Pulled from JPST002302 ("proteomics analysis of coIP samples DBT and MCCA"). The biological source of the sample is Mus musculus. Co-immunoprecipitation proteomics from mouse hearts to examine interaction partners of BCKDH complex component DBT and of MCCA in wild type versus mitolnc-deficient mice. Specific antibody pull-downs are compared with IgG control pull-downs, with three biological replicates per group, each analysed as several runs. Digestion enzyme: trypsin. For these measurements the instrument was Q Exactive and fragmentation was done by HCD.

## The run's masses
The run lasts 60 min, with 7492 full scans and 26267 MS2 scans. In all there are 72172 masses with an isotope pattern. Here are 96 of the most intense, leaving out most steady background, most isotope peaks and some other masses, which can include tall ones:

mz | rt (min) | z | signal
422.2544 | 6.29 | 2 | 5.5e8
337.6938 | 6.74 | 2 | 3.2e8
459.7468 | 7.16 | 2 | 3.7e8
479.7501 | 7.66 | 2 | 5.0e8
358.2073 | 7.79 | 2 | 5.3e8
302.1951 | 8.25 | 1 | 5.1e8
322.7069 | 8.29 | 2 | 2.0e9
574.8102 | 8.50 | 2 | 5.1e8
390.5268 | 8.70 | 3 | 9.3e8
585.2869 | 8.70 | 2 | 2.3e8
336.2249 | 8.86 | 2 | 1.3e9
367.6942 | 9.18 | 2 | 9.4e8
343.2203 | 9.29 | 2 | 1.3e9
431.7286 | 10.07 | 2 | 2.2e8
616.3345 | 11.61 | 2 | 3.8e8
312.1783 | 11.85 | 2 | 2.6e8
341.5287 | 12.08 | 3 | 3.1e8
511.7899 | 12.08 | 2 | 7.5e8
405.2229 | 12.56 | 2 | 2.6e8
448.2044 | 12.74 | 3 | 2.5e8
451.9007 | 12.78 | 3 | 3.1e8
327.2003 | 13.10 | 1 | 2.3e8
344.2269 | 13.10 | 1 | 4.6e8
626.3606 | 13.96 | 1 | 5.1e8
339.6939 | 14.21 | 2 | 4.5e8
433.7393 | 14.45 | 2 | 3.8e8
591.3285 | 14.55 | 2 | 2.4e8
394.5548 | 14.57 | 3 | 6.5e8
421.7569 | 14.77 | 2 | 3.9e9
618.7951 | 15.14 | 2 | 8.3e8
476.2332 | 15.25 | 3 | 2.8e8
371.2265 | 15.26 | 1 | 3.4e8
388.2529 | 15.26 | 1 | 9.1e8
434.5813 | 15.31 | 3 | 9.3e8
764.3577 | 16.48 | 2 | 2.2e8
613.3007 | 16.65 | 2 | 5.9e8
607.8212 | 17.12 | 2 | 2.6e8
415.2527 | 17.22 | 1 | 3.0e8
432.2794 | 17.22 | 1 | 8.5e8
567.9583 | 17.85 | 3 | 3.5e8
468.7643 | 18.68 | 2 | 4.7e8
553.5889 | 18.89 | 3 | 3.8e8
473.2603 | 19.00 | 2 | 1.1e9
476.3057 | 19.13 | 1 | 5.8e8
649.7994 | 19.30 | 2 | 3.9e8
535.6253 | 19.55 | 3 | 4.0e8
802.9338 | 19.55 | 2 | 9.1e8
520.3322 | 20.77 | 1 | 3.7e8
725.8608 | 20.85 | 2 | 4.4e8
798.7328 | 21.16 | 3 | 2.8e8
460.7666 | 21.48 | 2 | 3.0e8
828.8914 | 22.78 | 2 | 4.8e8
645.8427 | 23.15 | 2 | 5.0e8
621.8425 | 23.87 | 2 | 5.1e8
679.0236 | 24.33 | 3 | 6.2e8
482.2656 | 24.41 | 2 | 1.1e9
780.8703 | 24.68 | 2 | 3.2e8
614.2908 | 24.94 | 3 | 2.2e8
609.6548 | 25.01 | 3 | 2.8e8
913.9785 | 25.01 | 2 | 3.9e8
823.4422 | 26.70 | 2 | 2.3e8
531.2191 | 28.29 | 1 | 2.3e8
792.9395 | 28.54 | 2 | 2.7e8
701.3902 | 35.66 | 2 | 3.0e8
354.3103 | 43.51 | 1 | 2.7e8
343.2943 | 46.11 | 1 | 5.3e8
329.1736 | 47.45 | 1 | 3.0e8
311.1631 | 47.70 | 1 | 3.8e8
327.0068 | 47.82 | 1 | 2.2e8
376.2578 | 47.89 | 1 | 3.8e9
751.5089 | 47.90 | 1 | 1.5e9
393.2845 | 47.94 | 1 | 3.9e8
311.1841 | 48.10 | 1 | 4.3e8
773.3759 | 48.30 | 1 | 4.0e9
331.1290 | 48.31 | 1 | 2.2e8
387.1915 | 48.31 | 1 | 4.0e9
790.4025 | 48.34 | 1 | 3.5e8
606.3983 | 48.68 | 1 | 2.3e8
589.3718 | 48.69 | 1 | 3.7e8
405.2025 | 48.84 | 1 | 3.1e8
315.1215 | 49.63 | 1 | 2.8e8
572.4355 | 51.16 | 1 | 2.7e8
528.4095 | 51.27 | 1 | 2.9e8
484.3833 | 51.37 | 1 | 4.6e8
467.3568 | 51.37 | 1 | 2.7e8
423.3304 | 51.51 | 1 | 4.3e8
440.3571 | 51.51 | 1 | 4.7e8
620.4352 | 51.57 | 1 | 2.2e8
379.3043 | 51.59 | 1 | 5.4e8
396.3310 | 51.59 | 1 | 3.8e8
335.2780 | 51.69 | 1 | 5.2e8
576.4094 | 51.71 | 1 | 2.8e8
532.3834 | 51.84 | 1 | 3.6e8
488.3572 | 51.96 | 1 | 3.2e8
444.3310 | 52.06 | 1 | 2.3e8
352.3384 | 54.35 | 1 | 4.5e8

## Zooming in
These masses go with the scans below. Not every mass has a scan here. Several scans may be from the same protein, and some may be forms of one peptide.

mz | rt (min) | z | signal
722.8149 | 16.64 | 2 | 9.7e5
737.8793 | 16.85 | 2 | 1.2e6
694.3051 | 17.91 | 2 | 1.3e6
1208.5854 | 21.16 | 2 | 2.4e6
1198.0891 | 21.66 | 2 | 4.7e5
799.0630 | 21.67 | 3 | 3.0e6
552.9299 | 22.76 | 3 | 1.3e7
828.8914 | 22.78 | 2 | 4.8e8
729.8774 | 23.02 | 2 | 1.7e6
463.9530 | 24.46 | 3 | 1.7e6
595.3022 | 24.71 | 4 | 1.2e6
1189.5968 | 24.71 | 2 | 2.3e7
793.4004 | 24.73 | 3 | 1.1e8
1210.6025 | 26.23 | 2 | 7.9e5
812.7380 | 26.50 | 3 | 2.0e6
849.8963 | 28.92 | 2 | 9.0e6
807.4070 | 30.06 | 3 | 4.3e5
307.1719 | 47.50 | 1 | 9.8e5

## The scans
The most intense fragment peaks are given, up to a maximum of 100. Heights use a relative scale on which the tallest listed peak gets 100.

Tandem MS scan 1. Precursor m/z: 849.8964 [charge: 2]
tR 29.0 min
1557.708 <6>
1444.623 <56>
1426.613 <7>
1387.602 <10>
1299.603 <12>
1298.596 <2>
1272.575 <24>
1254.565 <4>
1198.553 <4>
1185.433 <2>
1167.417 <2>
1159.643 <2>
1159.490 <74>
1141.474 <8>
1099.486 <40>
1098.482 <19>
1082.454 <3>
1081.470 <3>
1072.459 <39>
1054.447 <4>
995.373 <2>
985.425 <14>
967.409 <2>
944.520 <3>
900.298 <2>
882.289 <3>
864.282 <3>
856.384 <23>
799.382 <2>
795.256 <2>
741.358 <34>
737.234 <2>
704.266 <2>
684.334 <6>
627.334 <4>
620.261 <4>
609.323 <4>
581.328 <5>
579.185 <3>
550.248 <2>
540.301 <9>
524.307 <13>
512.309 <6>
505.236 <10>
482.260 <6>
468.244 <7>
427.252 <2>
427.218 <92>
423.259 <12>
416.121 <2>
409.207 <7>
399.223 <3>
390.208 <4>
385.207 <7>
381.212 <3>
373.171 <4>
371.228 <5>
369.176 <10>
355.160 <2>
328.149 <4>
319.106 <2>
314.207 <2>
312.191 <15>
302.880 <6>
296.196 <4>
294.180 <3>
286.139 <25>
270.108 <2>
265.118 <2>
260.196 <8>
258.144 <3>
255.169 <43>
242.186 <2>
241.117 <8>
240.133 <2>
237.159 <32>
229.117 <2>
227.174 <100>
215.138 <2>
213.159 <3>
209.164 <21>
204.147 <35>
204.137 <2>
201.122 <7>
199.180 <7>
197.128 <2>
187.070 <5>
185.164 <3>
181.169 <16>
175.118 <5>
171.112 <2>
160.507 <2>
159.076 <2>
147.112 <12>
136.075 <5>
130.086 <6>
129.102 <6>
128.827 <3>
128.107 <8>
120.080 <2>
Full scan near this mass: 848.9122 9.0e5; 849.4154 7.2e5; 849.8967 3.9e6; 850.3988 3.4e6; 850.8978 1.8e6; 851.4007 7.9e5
Proposed sequence: [Acetyl]-VLGDLSSEDGC[Carbamidomethyl]TYLK
Match probability: 60%
Annotated peaks:
129.102 → y1-H2O
130.086 → y1-NH3
136.075 → immonium Y
147.112 → y1
171.112 → internal-LG
201.122 → internal-LS
227.174 → a2
229.117 → internal-DL
237.159 → b2-H2O
242.186 → y2-H2O
255.169 → b2
260.196 → y2
265.118 → internal-TY
286.139 → internal-LGD
294.180 → b3-H2O
312.191 → b3
319.106 → internal-GC[Carbamidomethyl]T
373.171 → internal-GDLS
399.223 → a4
409.207 → b4-H2O
423.259 → y3
427.218 → b4
512.309 → a5
524.307 → y4
540.301 → b5
609.323 → b6-H2O
627.334 → b6
684.334 → y5
741.358 → y6
856.384 → y7
967.409 → y8-H2O
985.425 → y8
1054.447 → y9-H2O
1072.459 → y9
1141.474 → y10-H2O
1159.490 → y10
1254.565 → y11-H2O
1272.575 → y11
1387.602 → y12
1426.613 → y13-H2O
1444.623 → y13
1557.708 → y14

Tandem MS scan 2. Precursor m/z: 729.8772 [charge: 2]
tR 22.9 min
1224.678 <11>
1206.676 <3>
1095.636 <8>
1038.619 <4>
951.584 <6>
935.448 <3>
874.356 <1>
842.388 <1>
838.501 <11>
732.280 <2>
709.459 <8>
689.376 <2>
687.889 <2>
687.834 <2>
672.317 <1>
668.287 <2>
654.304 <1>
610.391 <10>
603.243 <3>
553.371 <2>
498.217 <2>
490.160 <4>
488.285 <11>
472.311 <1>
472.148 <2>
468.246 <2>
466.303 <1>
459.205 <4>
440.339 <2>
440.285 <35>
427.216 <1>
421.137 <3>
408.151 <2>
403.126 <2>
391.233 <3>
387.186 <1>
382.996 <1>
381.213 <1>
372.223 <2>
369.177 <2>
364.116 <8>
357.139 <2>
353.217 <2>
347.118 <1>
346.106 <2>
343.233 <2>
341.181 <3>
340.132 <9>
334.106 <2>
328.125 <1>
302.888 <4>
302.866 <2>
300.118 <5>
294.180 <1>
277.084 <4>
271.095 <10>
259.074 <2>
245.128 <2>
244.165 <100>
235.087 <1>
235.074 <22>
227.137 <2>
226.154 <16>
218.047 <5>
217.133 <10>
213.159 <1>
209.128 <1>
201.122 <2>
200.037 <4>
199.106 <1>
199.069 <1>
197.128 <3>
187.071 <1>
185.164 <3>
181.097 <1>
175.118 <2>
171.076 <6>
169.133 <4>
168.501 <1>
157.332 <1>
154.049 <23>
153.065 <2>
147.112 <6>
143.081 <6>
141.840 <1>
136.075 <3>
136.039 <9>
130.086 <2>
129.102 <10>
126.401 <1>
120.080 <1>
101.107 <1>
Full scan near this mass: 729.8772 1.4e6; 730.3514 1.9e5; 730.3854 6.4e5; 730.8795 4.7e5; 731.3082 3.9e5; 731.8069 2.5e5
Proposed sequence: SM[Oxidation]EGSIEVGIPVPK
Match probability: 99%
Annotated peaks:
101.107 → immonium K
129.102 → y1-H2O
130.086 → y1-NH3
147.112 → y1
169.133 → internal-PV-CO
171.076 → b2-CH4SO
187.071 → internal-EG
197.128 → internal-PV
201.122 → internal-SI
226.154 → y2-H2O
227.137 → y2-NH3
235.074 → b2
244.165 → y2
259.074 → internal-M[Oxidation]E-H2O
277.084 → internal-M[Oxidation]E
294.180 → internal-PVP
300.118 → b3-CH4SO
334.106 → internal-M[Oxidation]EG
343.233 → y3
346.106 → b3-H2O
357.139 → b4-CH4SO
364.116 → b3
387.186 → internal-EGSI
403.126 → b4-H2O
421.137 → b4
440.285 → y4
490.160 → b5-H2O
553.371 → y5
603.243 → b6-H2O
610.391 → y6
709.459 → y7
732.280 → b7-H2O
838.501 → y8
842.388 → b9-CH4SO
951.584 → y9
1038.619 → y10
1095.636 → y11
1206.676 → y12-H2O
1224.678 → y12

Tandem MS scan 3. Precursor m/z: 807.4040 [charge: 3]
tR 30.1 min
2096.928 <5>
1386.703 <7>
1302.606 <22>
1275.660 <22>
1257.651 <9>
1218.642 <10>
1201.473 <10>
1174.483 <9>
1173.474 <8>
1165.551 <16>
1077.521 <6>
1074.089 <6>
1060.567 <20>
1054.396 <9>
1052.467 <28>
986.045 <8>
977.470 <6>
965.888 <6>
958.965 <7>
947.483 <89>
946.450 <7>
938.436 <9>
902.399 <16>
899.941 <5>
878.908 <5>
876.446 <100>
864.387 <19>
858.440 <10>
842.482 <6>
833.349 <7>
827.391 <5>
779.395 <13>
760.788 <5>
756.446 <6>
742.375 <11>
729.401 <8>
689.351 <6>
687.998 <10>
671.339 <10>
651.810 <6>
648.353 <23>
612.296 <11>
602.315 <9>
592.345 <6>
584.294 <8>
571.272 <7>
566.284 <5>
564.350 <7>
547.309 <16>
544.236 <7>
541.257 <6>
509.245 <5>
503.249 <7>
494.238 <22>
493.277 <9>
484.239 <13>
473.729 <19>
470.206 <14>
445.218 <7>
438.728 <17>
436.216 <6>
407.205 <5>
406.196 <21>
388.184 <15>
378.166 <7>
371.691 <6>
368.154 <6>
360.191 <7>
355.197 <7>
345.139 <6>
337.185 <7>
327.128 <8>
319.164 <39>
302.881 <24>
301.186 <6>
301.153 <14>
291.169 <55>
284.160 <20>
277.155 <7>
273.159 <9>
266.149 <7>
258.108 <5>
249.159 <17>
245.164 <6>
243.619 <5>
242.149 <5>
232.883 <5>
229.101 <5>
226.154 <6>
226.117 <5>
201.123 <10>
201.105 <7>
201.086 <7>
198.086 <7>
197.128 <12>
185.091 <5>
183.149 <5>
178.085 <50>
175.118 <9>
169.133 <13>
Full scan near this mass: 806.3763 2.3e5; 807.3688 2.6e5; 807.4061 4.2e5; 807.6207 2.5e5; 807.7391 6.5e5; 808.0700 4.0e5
Proposed sequence: [Acetyl]-YLSPVSAEGAQGGTIAPMTGTIEK
Match probability: 85%
Annotated peaks:
169.133 → internal-PV-CO
178.085 → a1
185.091 → internal-SP
197.128 → internal-PV
201.086 → internal-AE
201.105 → internal-PM-CO
201.123 → internal-LS
229.101 → internal-PM
258.108 → internal-AEG
266.149 → internal-SPV-H2O
284.160 → internal-SPV
291.169 → a2
301.153 → b2-H2O
319.164 → b2
345.139 → internal-SAEG
355.197 → internal-PVSA
388.184 → b3-H2O
406.196 → b3
438.728 → y8++
484.239 → internal-PVSAE
503.249 → b4
541.257 → internal-PVSAEG
547.309 → y5
602.315 → b5
648.353 → y6
671.339 → b6-H2O
689.351 → b6
742.375 → b7-H2O
779.395 → y7
858.440 → y8-H2O
876.446 → y8
946.450 → b9
947.483 → y9
1060.567 → y10
1218.642 → y12
1257.651 → y13-H2O
1275.660 → y13

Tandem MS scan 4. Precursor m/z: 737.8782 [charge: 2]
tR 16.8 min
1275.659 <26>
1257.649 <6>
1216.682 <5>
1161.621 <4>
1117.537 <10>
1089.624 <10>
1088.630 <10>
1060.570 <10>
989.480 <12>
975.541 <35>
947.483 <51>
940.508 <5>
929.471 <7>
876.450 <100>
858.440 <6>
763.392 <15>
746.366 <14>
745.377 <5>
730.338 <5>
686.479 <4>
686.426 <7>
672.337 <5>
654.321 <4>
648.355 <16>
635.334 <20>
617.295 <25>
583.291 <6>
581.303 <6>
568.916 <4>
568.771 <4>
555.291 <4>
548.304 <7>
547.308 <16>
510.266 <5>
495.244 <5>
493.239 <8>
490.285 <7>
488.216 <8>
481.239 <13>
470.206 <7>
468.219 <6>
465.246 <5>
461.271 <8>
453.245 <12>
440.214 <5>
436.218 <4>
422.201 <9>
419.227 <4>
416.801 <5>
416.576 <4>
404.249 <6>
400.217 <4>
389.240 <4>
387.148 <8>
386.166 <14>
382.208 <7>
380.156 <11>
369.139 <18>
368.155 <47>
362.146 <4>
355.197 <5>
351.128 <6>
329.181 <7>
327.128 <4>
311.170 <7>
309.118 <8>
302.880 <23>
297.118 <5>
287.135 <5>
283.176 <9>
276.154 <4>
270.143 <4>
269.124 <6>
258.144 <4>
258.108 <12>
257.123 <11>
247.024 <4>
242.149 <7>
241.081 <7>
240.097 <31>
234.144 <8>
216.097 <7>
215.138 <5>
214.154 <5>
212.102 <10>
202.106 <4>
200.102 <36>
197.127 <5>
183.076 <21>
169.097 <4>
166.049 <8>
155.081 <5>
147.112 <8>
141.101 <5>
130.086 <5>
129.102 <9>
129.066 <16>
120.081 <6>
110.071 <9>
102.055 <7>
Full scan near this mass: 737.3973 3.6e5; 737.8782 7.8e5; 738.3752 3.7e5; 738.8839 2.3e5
Relative to scan 3, the neutral mass is about 945.45 Da lighter. The peaks in common include that scan's y5, y6, y8, y9, y10 and y13.
Proposed sequence: AQGGTIAPMTGTIEK
Match probability: 99%
Annotated peaks:
102.055 → immonium E
129.102 → y1-H2O
130.086 → y1-NH3
147.112 → y1
183.076 → b2-NH3
200.102 → b2
216.097 → internal-GGT
240.097 → b3-NH3
257.123 → b3
258.144 → y2-H2O
276.154 → y2
297.118 → b4-NH3
329.181 → internal-GGTI
389.240 → y3
465.246 → y9-H2O++
488.216 → internal-PMTGT
490.285 → y4
510.266 → b6-H2O
547.308 → y5
648.355 → y6
858.440 → y8-H2O
876.450 → y8
929.471 → y9-H2O
947.483 → y9
1060.570 → y10
1161.621 → y11
1257.649 → y13-H2O
1275.659 → y13

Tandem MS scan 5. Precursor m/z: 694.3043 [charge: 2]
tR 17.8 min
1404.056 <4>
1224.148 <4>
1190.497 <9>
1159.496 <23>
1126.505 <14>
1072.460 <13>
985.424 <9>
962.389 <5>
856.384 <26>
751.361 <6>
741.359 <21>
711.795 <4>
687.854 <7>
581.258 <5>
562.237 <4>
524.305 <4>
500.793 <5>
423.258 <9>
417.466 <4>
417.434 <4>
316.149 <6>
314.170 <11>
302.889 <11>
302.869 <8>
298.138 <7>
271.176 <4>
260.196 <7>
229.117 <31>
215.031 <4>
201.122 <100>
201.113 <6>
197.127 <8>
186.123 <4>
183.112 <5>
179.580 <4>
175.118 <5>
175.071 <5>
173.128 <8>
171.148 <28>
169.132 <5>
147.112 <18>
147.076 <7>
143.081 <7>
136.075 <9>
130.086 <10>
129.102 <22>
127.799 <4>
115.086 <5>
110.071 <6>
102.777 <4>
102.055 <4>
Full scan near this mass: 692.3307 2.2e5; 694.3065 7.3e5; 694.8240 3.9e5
Proposed sequence: DLSSEDGC[Carbamidomethyl]TYLK
Match probability: 99%
Annotated peaks:
102.055 → immonium E
129.102 → y1-H2O
130.086 → y1-NH3
136.075 → immonium Y
147.076 → internal-SS-CO
147.112 → y1
175.071 → internal-SS
201.122 → a2
229.117 → b2
260.196 → y2
298.138 → b3-H2O
316.149 → b3
423.258 → y3
524.305 → y4
741.359 → y6
856.384 → y7
985.424 → y8
1072.460 → y9
1159.496 → y10

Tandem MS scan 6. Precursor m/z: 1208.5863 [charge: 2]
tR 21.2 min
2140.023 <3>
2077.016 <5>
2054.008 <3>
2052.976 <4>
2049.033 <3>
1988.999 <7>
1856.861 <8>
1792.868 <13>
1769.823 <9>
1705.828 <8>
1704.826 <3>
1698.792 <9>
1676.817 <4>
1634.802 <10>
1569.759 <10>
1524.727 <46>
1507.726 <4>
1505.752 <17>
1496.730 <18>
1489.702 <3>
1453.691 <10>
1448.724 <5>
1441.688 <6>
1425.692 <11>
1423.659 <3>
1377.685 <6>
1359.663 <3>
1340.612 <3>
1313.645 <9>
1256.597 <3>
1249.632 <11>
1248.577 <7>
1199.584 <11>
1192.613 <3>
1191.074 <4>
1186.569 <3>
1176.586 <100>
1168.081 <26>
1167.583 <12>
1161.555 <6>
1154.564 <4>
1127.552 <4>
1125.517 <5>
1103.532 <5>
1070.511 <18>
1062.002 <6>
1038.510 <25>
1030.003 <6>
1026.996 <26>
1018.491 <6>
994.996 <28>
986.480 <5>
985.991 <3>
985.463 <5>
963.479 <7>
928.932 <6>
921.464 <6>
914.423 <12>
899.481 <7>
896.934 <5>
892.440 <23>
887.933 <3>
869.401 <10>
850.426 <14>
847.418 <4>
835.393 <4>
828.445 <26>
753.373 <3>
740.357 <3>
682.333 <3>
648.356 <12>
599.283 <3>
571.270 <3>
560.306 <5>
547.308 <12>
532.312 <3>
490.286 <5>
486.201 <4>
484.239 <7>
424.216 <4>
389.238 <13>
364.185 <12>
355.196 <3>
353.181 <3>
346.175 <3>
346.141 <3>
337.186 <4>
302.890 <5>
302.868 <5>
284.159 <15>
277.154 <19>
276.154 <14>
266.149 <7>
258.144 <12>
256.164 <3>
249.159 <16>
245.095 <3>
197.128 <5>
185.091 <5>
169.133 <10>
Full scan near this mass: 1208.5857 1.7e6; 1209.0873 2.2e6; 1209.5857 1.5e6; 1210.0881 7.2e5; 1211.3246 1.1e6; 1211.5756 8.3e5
Proposed sequence: no reliable match

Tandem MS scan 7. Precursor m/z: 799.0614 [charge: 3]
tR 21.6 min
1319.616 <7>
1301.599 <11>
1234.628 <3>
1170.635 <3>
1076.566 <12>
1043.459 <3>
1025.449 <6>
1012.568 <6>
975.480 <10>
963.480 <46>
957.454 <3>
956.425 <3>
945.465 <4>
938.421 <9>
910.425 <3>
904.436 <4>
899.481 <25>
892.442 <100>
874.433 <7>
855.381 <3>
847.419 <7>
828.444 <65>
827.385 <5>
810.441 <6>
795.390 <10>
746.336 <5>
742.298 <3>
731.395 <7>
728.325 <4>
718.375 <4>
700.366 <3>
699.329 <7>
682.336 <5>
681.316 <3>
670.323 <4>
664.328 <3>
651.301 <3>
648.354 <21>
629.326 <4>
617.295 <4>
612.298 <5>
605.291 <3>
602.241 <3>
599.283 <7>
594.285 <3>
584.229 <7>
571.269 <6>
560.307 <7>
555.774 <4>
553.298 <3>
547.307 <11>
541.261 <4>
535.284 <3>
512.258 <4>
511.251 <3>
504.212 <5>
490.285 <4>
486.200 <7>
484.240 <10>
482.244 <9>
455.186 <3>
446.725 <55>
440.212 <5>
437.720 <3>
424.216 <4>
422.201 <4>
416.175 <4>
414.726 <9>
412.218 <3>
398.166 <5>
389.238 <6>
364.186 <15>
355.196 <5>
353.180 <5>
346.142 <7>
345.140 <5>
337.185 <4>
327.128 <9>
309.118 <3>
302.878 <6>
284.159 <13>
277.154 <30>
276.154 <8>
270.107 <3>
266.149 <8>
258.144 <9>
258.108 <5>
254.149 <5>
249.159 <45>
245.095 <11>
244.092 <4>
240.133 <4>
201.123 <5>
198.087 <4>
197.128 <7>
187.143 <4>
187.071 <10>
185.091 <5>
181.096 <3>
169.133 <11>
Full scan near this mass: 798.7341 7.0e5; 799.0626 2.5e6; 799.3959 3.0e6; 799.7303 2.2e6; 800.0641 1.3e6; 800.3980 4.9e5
Relative to scan 4, the neutral mass is about 920.42 Da heavier. Shared peaks include that scan's y2, y3, y4, y5 and y6.
Proposed sequence: YLSPVSAEGAQ[Deamidated]GGTIAPM[Oxidation]TGTIEK
Match probability: 95%
Annotated peaks:
169.133 → internal-PV-CO
185.091 → internal-SP
187.071 → internal-EG
197.128 → internal-PV
201.123 → internal-LS
244.092 → internal-Q[Deamidated]GG
245.095 → internal-PM[Oxidation]
249.159 → a2
258.108 → internal-AEG
258.144 → y2-H2O
266.149 → internal-SPV-H2O
276.154 → y2
277.154 → b2
284.159 → internal-SPV
345.140 → internal-SAEG
346.142 → internal-PM[Oxidation]T
355.196 → internal-PVSA
364.186 → b3
389.238 → y3
414.726 → y8-CH4SO++
437.720 → y8-H2O++
446.725 → y8++
482.244 → y9++
484.240 → internal-PVSAE
490.285 → y4
504.212 → internal-PM[Oxidation]TGT
541.261 → internal-PVSAEG
547.307 → y5
560.307 → b5
617.295 → internal-PM[Oxidation]TGTI
629.326 → b6-H2O
648.354 → y6
700.366 → b7-H2O
718.375 → b7
731.395 → y7-CH4SO
795.390 → y7
828.444 → y8-CH4SO
847.419 → b8
874.433 → y8-H2O
892.442 → y8
899.481 → y9-CH4SO
904.436 → b9
945.465 → y9-H2O
963.480 → y9
975.480 → b10
1012.568 → y10-CH4SO
1076.566 → y10
1170.635 → y12-CH4SO
1234.628 → y12
1301.599 → b14-H2O
1319.616 → b14

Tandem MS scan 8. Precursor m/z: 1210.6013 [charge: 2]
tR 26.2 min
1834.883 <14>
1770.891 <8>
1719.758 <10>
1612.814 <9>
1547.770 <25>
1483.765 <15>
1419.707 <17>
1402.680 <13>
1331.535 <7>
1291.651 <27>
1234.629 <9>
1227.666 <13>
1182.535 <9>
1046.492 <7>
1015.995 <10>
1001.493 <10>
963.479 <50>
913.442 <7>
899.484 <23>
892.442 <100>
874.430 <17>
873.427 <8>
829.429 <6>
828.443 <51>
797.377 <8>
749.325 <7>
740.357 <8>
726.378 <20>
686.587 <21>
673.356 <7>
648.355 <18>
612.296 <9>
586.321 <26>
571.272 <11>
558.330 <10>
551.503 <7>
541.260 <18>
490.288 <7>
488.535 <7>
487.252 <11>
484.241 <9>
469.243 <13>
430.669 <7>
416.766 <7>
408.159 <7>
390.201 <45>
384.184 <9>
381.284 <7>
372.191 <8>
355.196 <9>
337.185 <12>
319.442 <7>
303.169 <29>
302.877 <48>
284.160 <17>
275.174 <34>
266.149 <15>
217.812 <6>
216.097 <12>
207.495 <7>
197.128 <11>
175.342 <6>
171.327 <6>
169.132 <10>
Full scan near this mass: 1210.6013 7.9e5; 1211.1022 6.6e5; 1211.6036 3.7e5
Compared with scan 7, the neutral mass is about 25.03 Da heavier. Recurring here: scan 7's y4, y6, y8, y9 and y12.
Proposed sequence: [Delta:H(2)C(2)]-YLSPVSAEGAQGGTIAPM[Oxidation]TGTIEK
Match probability: 75%
Competing matches: [Delta:H(2)C(2)]-YLSPVSAEGAQGGTIAP[Oxidation]MTGTIEK (prob. 15%)
Too few site-determining ions to place the modification firmly.
Annotated peaks (best match):
169.132 → internal-PV-CO
197.128 → internal-PV
216.097 → internal-GGT
266.149 → internal-SPV-H2O
275.174 → a2
284.160 → internal-SPV
303.169 → b2
355.196 → internal-PVSA
372.191 → b3-H2O
390.201 → b3
469.243 → b4-H2O
484.241 → internal-PVSAE
487.252 → b4
490.288 → y4
541.260 → internal-PVSAEG
558.330 → a5
586.321 → b5
648.355 → y6
673.356 → b6
726.378 → b7-H2O
828.443 → y8-CH4SO
873.427 → b8
874.430 → y18++
892.442 → y8
899.484 → y9-CH4SO
963.479 → y9
1001.493 → b10
1015.995 → y21++
1234.629 → y12
1291.651 → y13
1402.680 → y14-NH3
1419.707 → y14
1483.765 → y16-CH4SO
1547.770 → y16
1612.814 → y17-CH4SO
1770.891 → y19-CH4SO
1834.883 → y19

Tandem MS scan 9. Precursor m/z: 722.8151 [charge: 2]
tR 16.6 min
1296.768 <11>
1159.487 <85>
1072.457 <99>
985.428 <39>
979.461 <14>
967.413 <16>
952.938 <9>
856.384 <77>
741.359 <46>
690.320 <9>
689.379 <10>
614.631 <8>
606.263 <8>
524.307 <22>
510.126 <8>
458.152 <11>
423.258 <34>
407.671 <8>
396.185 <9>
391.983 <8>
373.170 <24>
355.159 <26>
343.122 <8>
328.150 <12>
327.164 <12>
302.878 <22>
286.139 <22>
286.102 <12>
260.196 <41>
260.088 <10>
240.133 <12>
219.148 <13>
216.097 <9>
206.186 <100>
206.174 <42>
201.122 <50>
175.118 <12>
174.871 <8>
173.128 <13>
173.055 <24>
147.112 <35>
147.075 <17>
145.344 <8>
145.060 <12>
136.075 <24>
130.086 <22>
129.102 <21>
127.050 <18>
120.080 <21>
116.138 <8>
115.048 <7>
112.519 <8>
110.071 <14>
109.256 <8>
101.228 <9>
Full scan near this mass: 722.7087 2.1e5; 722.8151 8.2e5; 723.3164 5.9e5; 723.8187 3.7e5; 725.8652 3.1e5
Relative to scan 5, this peptide measures about 57.02 Da heavier. Recurring here: scan 5's y2, y3, y4, y6, y7, y8, y9 and y10. Shifted by that mass: scan 5's b2 to 286.139 (b3 here), b3 to 373.170 (b4 here).
Proposed sequence: GDLSSEDGC[Carbamidomethyl]TYLK
Match probability: 99%
Annotated peaks:
129.102 → y1-H2O
130.086 → y1-NH3
136.075 → immonium Y
145.060 → a2
147.112 → y1
173.055 → b2
173.128 → internal-LS-CO
201.122 → internal-LS
260.196 → y2
286.139 → b3
355.159 → b4-H2O
373.170 → b4
423.258 → y3
524.307 → y4
741.359 → y6
856.384 → y7
967.413 → y8-H2O
985.428 → y8
1072.457 → y9
1159.487 → y10

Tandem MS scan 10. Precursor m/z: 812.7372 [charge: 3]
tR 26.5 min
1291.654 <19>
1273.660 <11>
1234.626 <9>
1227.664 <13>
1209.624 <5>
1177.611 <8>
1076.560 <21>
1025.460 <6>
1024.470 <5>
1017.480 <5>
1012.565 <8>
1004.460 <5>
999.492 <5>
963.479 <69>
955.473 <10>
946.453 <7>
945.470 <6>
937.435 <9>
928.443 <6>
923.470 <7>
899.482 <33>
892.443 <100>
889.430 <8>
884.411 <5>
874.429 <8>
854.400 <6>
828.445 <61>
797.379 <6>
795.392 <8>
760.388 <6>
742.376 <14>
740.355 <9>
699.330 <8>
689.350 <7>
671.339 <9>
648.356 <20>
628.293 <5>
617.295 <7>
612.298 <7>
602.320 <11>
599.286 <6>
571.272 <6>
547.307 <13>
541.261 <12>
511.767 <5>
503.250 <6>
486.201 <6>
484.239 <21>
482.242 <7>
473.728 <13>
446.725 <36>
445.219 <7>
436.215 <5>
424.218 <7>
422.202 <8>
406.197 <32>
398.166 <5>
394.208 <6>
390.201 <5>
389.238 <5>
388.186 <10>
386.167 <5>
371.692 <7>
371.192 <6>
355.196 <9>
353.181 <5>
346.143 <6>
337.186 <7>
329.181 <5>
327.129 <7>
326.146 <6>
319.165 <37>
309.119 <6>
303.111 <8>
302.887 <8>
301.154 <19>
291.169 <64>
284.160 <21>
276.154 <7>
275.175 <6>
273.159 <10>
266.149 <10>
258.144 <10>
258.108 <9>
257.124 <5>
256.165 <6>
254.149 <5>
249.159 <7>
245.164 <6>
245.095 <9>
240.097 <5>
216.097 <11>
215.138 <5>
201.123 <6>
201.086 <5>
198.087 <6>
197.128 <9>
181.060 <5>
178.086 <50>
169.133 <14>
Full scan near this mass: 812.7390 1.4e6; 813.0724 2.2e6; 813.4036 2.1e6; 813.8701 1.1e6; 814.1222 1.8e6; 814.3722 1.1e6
Against scan 3, this peptide measures about 16.00 Da heavier. Recurring here: scan 3's b2, b3, b4, b5, b6, b9, y5 and y6. Shifted by that mass, divided by the ion's charge: that scan's y7 to 795.392, y8 to 892.443, y8++ to 446.725, y9 to 963.479, y10 to 1076.560.
Proposed sequence: [Acetyl]-YLSPVSAEGAQGGTIAPM[Oxidation]TGTIEK
Match probability: 80%
Annotated peaks:
169.133 → internal-PV-CO
178.086 → a1
197.128 → internal-PV
198.087 → internal-GGT-H2O
201.086 → internal-AE
201.123 → internal-LS
215.138 → internal-TI
216.097 → internal-GGT
240.097 → internal-AEG-H2O
245.095 → internal-PM[Oxidation]
257.124 → internal-GAQ
258.108 → internal-AEG
258.144 → y2-H2O
266.149 → internal-SPV-H2O
276.154 → y2
284.160 → internal-SPV
291.169 → a2
301.154 → b2-H2O
319.165 → b2
329.181 → internal-GGTI
346.143 → internal-PM[Oxidation]T
355.196 → internal-PVSA
371.192 → internal-SPVS
386.167 → internal-EGAQ
388.186 → b3-H2O
389.238 → y3
406.197 → b3
446.725 → y8++
473.728 → y9-NH3++
482.242 → y9++
484.239 → internal-PVSAE
503.250 → b4
541.261 → internal-PVSAEG
547.307 → y5
602.320 → b5
617.295 → internal-PM[Oxidation]TGTI
648.356 → y6
671.339 → b6-H2O
689.350 → b6
742.376 → b7-H2O
760.388 → b7
795.392 → y7
828.445 → y8-CH4SO
874.429 → y18++
889.430 → b8
892.443 → y8
899.482 → y9-CH4SO
928.443 → b9-H2O
945.470 → y9-H2O
946.453 → b9
963.479 → y9
1012.565 → y10-CH4SO
1017.480 → b10
1076.560 → y10
1177.611 → y11
1227.664 → y13-CH4SO
1234.626 → y12
1291.654 → y13

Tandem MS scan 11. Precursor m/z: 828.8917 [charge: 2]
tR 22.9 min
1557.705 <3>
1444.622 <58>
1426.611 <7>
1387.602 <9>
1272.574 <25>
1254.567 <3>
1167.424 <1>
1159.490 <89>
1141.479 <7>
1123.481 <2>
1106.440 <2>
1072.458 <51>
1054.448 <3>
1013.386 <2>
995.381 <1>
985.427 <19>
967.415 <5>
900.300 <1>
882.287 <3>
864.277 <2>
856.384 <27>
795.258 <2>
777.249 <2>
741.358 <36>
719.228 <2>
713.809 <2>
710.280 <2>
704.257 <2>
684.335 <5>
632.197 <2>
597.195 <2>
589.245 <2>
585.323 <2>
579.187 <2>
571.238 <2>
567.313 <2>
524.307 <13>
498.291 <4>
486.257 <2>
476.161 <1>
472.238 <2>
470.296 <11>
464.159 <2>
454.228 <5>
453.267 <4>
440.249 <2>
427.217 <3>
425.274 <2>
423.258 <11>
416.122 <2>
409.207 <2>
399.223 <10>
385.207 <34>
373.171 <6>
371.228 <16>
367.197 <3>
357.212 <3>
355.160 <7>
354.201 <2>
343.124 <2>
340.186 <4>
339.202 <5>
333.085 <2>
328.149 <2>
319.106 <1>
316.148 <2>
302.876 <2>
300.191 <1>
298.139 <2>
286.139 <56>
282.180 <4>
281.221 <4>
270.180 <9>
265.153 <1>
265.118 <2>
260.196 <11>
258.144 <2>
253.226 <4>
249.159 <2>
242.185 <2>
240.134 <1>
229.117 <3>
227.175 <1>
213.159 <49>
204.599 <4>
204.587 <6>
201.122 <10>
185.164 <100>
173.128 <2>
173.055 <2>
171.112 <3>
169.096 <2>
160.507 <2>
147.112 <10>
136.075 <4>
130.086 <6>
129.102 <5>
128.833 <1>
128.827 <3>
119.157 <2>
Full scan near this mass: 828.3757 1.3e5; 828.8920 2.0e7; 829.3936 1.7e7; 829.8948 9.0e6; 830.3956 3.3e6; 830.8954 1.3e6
Compared with scan 9, this peptide measures about 212.15 Da heavier. Recurring here: that scan's y2, y3, y4, y6, y7, y8, y9 and y10. Shifted by that mass: that scan's b2 to 385.207 (b4 here), b3 to 498.291 (b5 here), b4 to 585.323 (b6 here).
Proposed sequence: VLGDLSSEDGC[Carbamidomethyl]TYLK
Match probability: 99%
Annotated peaks:
129.102 → y1-H2O
130.086 → y1-NH3
136.075 → immonium Y
147.112 → y1
171.112 → internal-LG
173.055 → internal-GD
173.128 → internal-LS-CO
185.164 → a2
201.122 → internal-LS
213.159 → b2
229.117 → internal-DL
242.185 → a3
260.196 → y2
265.118 → internal-TY
270.180 → b3
286.139 → internal-LGD
298.139 → internal-DLS-H2O
316.148 → internal-DLS
319.106 → internal-GC[Carbamidomethyl]T
333.085 → internal-DGC[Carbamidomethyl]
357.212 → a4
367.197 → b4-H2O
373.171 → internal-GDLS
385.207 → b4
399.223 → internal-LGDL
423.258 → y3
470.296 → a5
498.291 → b5
524.307 → y4
567.313 → b6-H2O
571.238 → y10-H2O++
585.323 → b6
684.335 → y5
713.809 → y13-H2O++
741.358 → y6
856.384 → y7
967.415 → y8-H2O
985.427 → y8
1054.448 → y9-H2O
1072.458 → y9
1141.479 → y10-H2O
1159.490 → y10
1254.567 → y11-H2O
1272.574 → y11
1387.602 → y12
1426.611 → y13-H2O
1444.622 → y13
1557.705 → y14

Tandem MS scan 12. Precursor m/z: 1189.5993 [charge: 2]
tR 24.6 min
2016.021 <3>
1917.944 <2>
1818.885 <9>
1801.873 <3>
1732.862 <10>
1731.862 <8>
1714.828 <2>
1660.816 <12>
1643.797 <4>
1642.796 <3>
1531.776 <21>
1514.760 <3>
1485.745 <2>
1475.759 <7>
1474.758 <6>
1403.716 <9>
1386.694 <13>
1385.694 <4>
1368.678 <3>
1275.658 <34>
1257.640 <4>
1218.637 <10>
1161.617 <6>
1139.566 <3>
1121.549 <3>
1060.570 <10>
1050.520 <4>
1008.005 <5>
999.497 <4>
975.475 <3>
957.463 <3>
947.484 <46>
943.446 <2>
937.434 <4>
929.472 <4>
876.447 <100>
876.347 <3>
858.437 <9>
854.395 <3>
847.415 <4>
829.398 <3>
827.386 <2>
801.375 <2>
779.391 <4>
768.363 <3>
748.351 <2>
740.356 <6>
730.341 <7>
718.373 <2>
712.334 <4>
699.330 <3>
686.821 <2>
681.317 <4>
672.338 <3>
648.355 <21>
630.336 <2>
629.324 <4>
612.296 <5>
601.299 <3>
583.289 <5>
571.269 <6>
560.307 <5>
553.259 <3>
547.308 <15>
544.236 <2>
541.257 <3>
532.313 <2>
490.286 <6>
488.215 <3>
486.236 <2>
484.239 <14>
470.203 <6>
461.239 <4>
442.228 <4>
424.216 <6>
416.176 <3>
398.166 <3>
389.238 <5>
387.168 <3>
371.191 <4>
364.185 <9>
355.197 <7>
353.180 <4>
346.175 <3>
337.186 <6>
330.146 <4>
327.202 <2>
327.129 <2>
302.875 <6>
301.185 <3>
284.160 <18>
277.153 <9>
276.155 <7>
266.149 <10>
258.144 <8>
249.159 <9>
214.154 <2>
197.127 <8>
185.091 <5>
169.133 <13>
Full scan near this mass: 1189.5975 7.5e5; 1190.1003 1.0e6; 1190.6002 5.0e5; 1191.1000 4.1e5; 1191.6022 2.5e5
Compared with scan 3, this peptide measures about 42.01 Da lighter. The peaks in common include that scan's y5, y6, y7, y8, y9, y10, y12 and y13. Shifted by that mass: that scan's b2 to 277.153, b3 to 364.185, b4 to 461.239, b5 to 560.307.
Proposed sequence: YLSPVSAEGAQGGTIAPMTGTIEK
Match probability: 99%
Annotated peaks:
169.133 → internal-PV-CO
185.091 → internal-SP
197.127 → internal-PV
249.159 → a2
258.144 → y2-H2O
266.149 → internal-SPV-H2O
276.155 → y2
277.153 → b2
284.160 → internal-SPV
330.146 → internal-PMT
346.175 → b3-H2O
355.197 → internal-PVSA
364.185 → b3
371.191 → internal-SPVS
387.168 → internal-PMTG
389.238 → y3
461.239 → b4
484.239 → internal-PVSAE
488.215 → internal-PMTGT
490.286 → y4
532.313 → a5
541.257 → internal-PVSAEG
547.308 → y5
560.307 → b5
601.299 → internal-PMTGTI
629.324 → b6-H2O
648.355 → y6
718.373 → b7
779.391 → y7
847.415 → b8
858.437 → y8-H2O
876.447 → y8
929.472 → y9-H2O
947.484 → y9
957.463 → b10-H2O
975.475 → b10
999.497 → y21-NH3++
1008.005 → y21++
1060.570 → y10
1161.617 → y11
1218.637 → y12
1257.640 → y13-H2O
1275.658 → y13
1385.694 → y14-H2O
1386.694 → y14-NH3
1403.716 → y14
1474.758 → y15
1475.759 → y15 isotope
1514.760 → y16-NH3
1531.776 → y16
1642.796 → y17-H2O
1643.797 → y17-NH3
1660.816 → y17
1714.828 → y18-NH3
1731.862 → y18
1732.862 → y18 isotope
1801.873 → y19-NH3
1818.885 → y19
1917.944 → y20

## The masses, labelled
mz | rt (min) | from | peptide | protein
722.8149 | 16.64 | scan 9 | GDLSSEDGC[Carbamidomethyl]TYLK | Mccc1
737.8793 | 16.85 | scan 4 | AQGGTIAPMTGTIEK | Mccc1
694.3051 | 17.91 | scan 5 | DLSSEDGC[Carbamidomethyl]TYLK | Mccc1
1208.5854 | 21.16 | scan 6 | not assigned | -
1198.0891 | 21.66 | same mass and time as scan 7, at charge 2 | YLSPVSAEGAQ[Deamidated]GGTIAPM[Oxidation]TGTIEK | Mccc1
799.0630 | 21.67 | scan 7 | YLSPVSAEGAQ[Deamidated]GGTIAPM[Oxidation]TGTIEK | Mccc1
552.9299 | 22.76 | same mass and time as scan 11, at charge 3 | VLGDLSSEDGC[Carbamidomethyl]TYLK | Mccc1
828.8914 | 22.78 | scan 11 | VLGDLSSEDGC[Carbamidomethyl]TYLK | Mccc1
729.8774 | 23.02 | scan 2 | SM[Oxidation]EGSIEVGIPVPK | Mccc1
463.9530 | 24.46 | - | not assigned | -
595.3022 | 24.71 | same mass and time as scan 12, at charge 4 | YLSPVSAEGAQGGTIAPMTGTIEK | Mccc1
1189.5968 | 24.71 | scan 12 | YLSPVSAEGAQGGTIAPMTGTIEK | Mccc1
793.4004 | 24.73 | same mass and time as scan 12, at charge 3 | YLSPVSAEGAQGGTIAPMTGTIEK | Mccc1
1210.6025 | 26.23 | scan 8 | [Delta:H(2)C(2)]-YLSPVSAEGAQGGTIAPM[Oxidation]TGTIEK (site uncertain) | Mccc1
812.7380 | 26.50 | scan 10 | [Acetyl]-YLSPVSAEGAQGGTIAPM[Oxidation]TGTIEK (uncertain) | Mccc1, if the peptide is right
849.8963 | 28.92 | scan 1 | [Acetyl]-VLGDLSSEDGC[Carbamidomethyl]TYLK (uncertain) | Mccc1, if the peptide is right
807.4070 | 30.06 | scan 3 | [Acetyl]-YLSPVSAEGAQGGTIAPMTGTIEK | Mccc1
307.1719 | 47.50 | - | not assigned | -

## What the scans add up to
- Scans 2, 3, 4, 5, 7, 8, 9, 11 and 12: 6 peptides of Methylcrotonoyl-CoA carboxylase subunit alpha, mitochondrial (Mccc1, Q99MR8). These scans cover residues 581-595 and 618-655 of its 717 residues. Scans 1 and 10 may belong here too.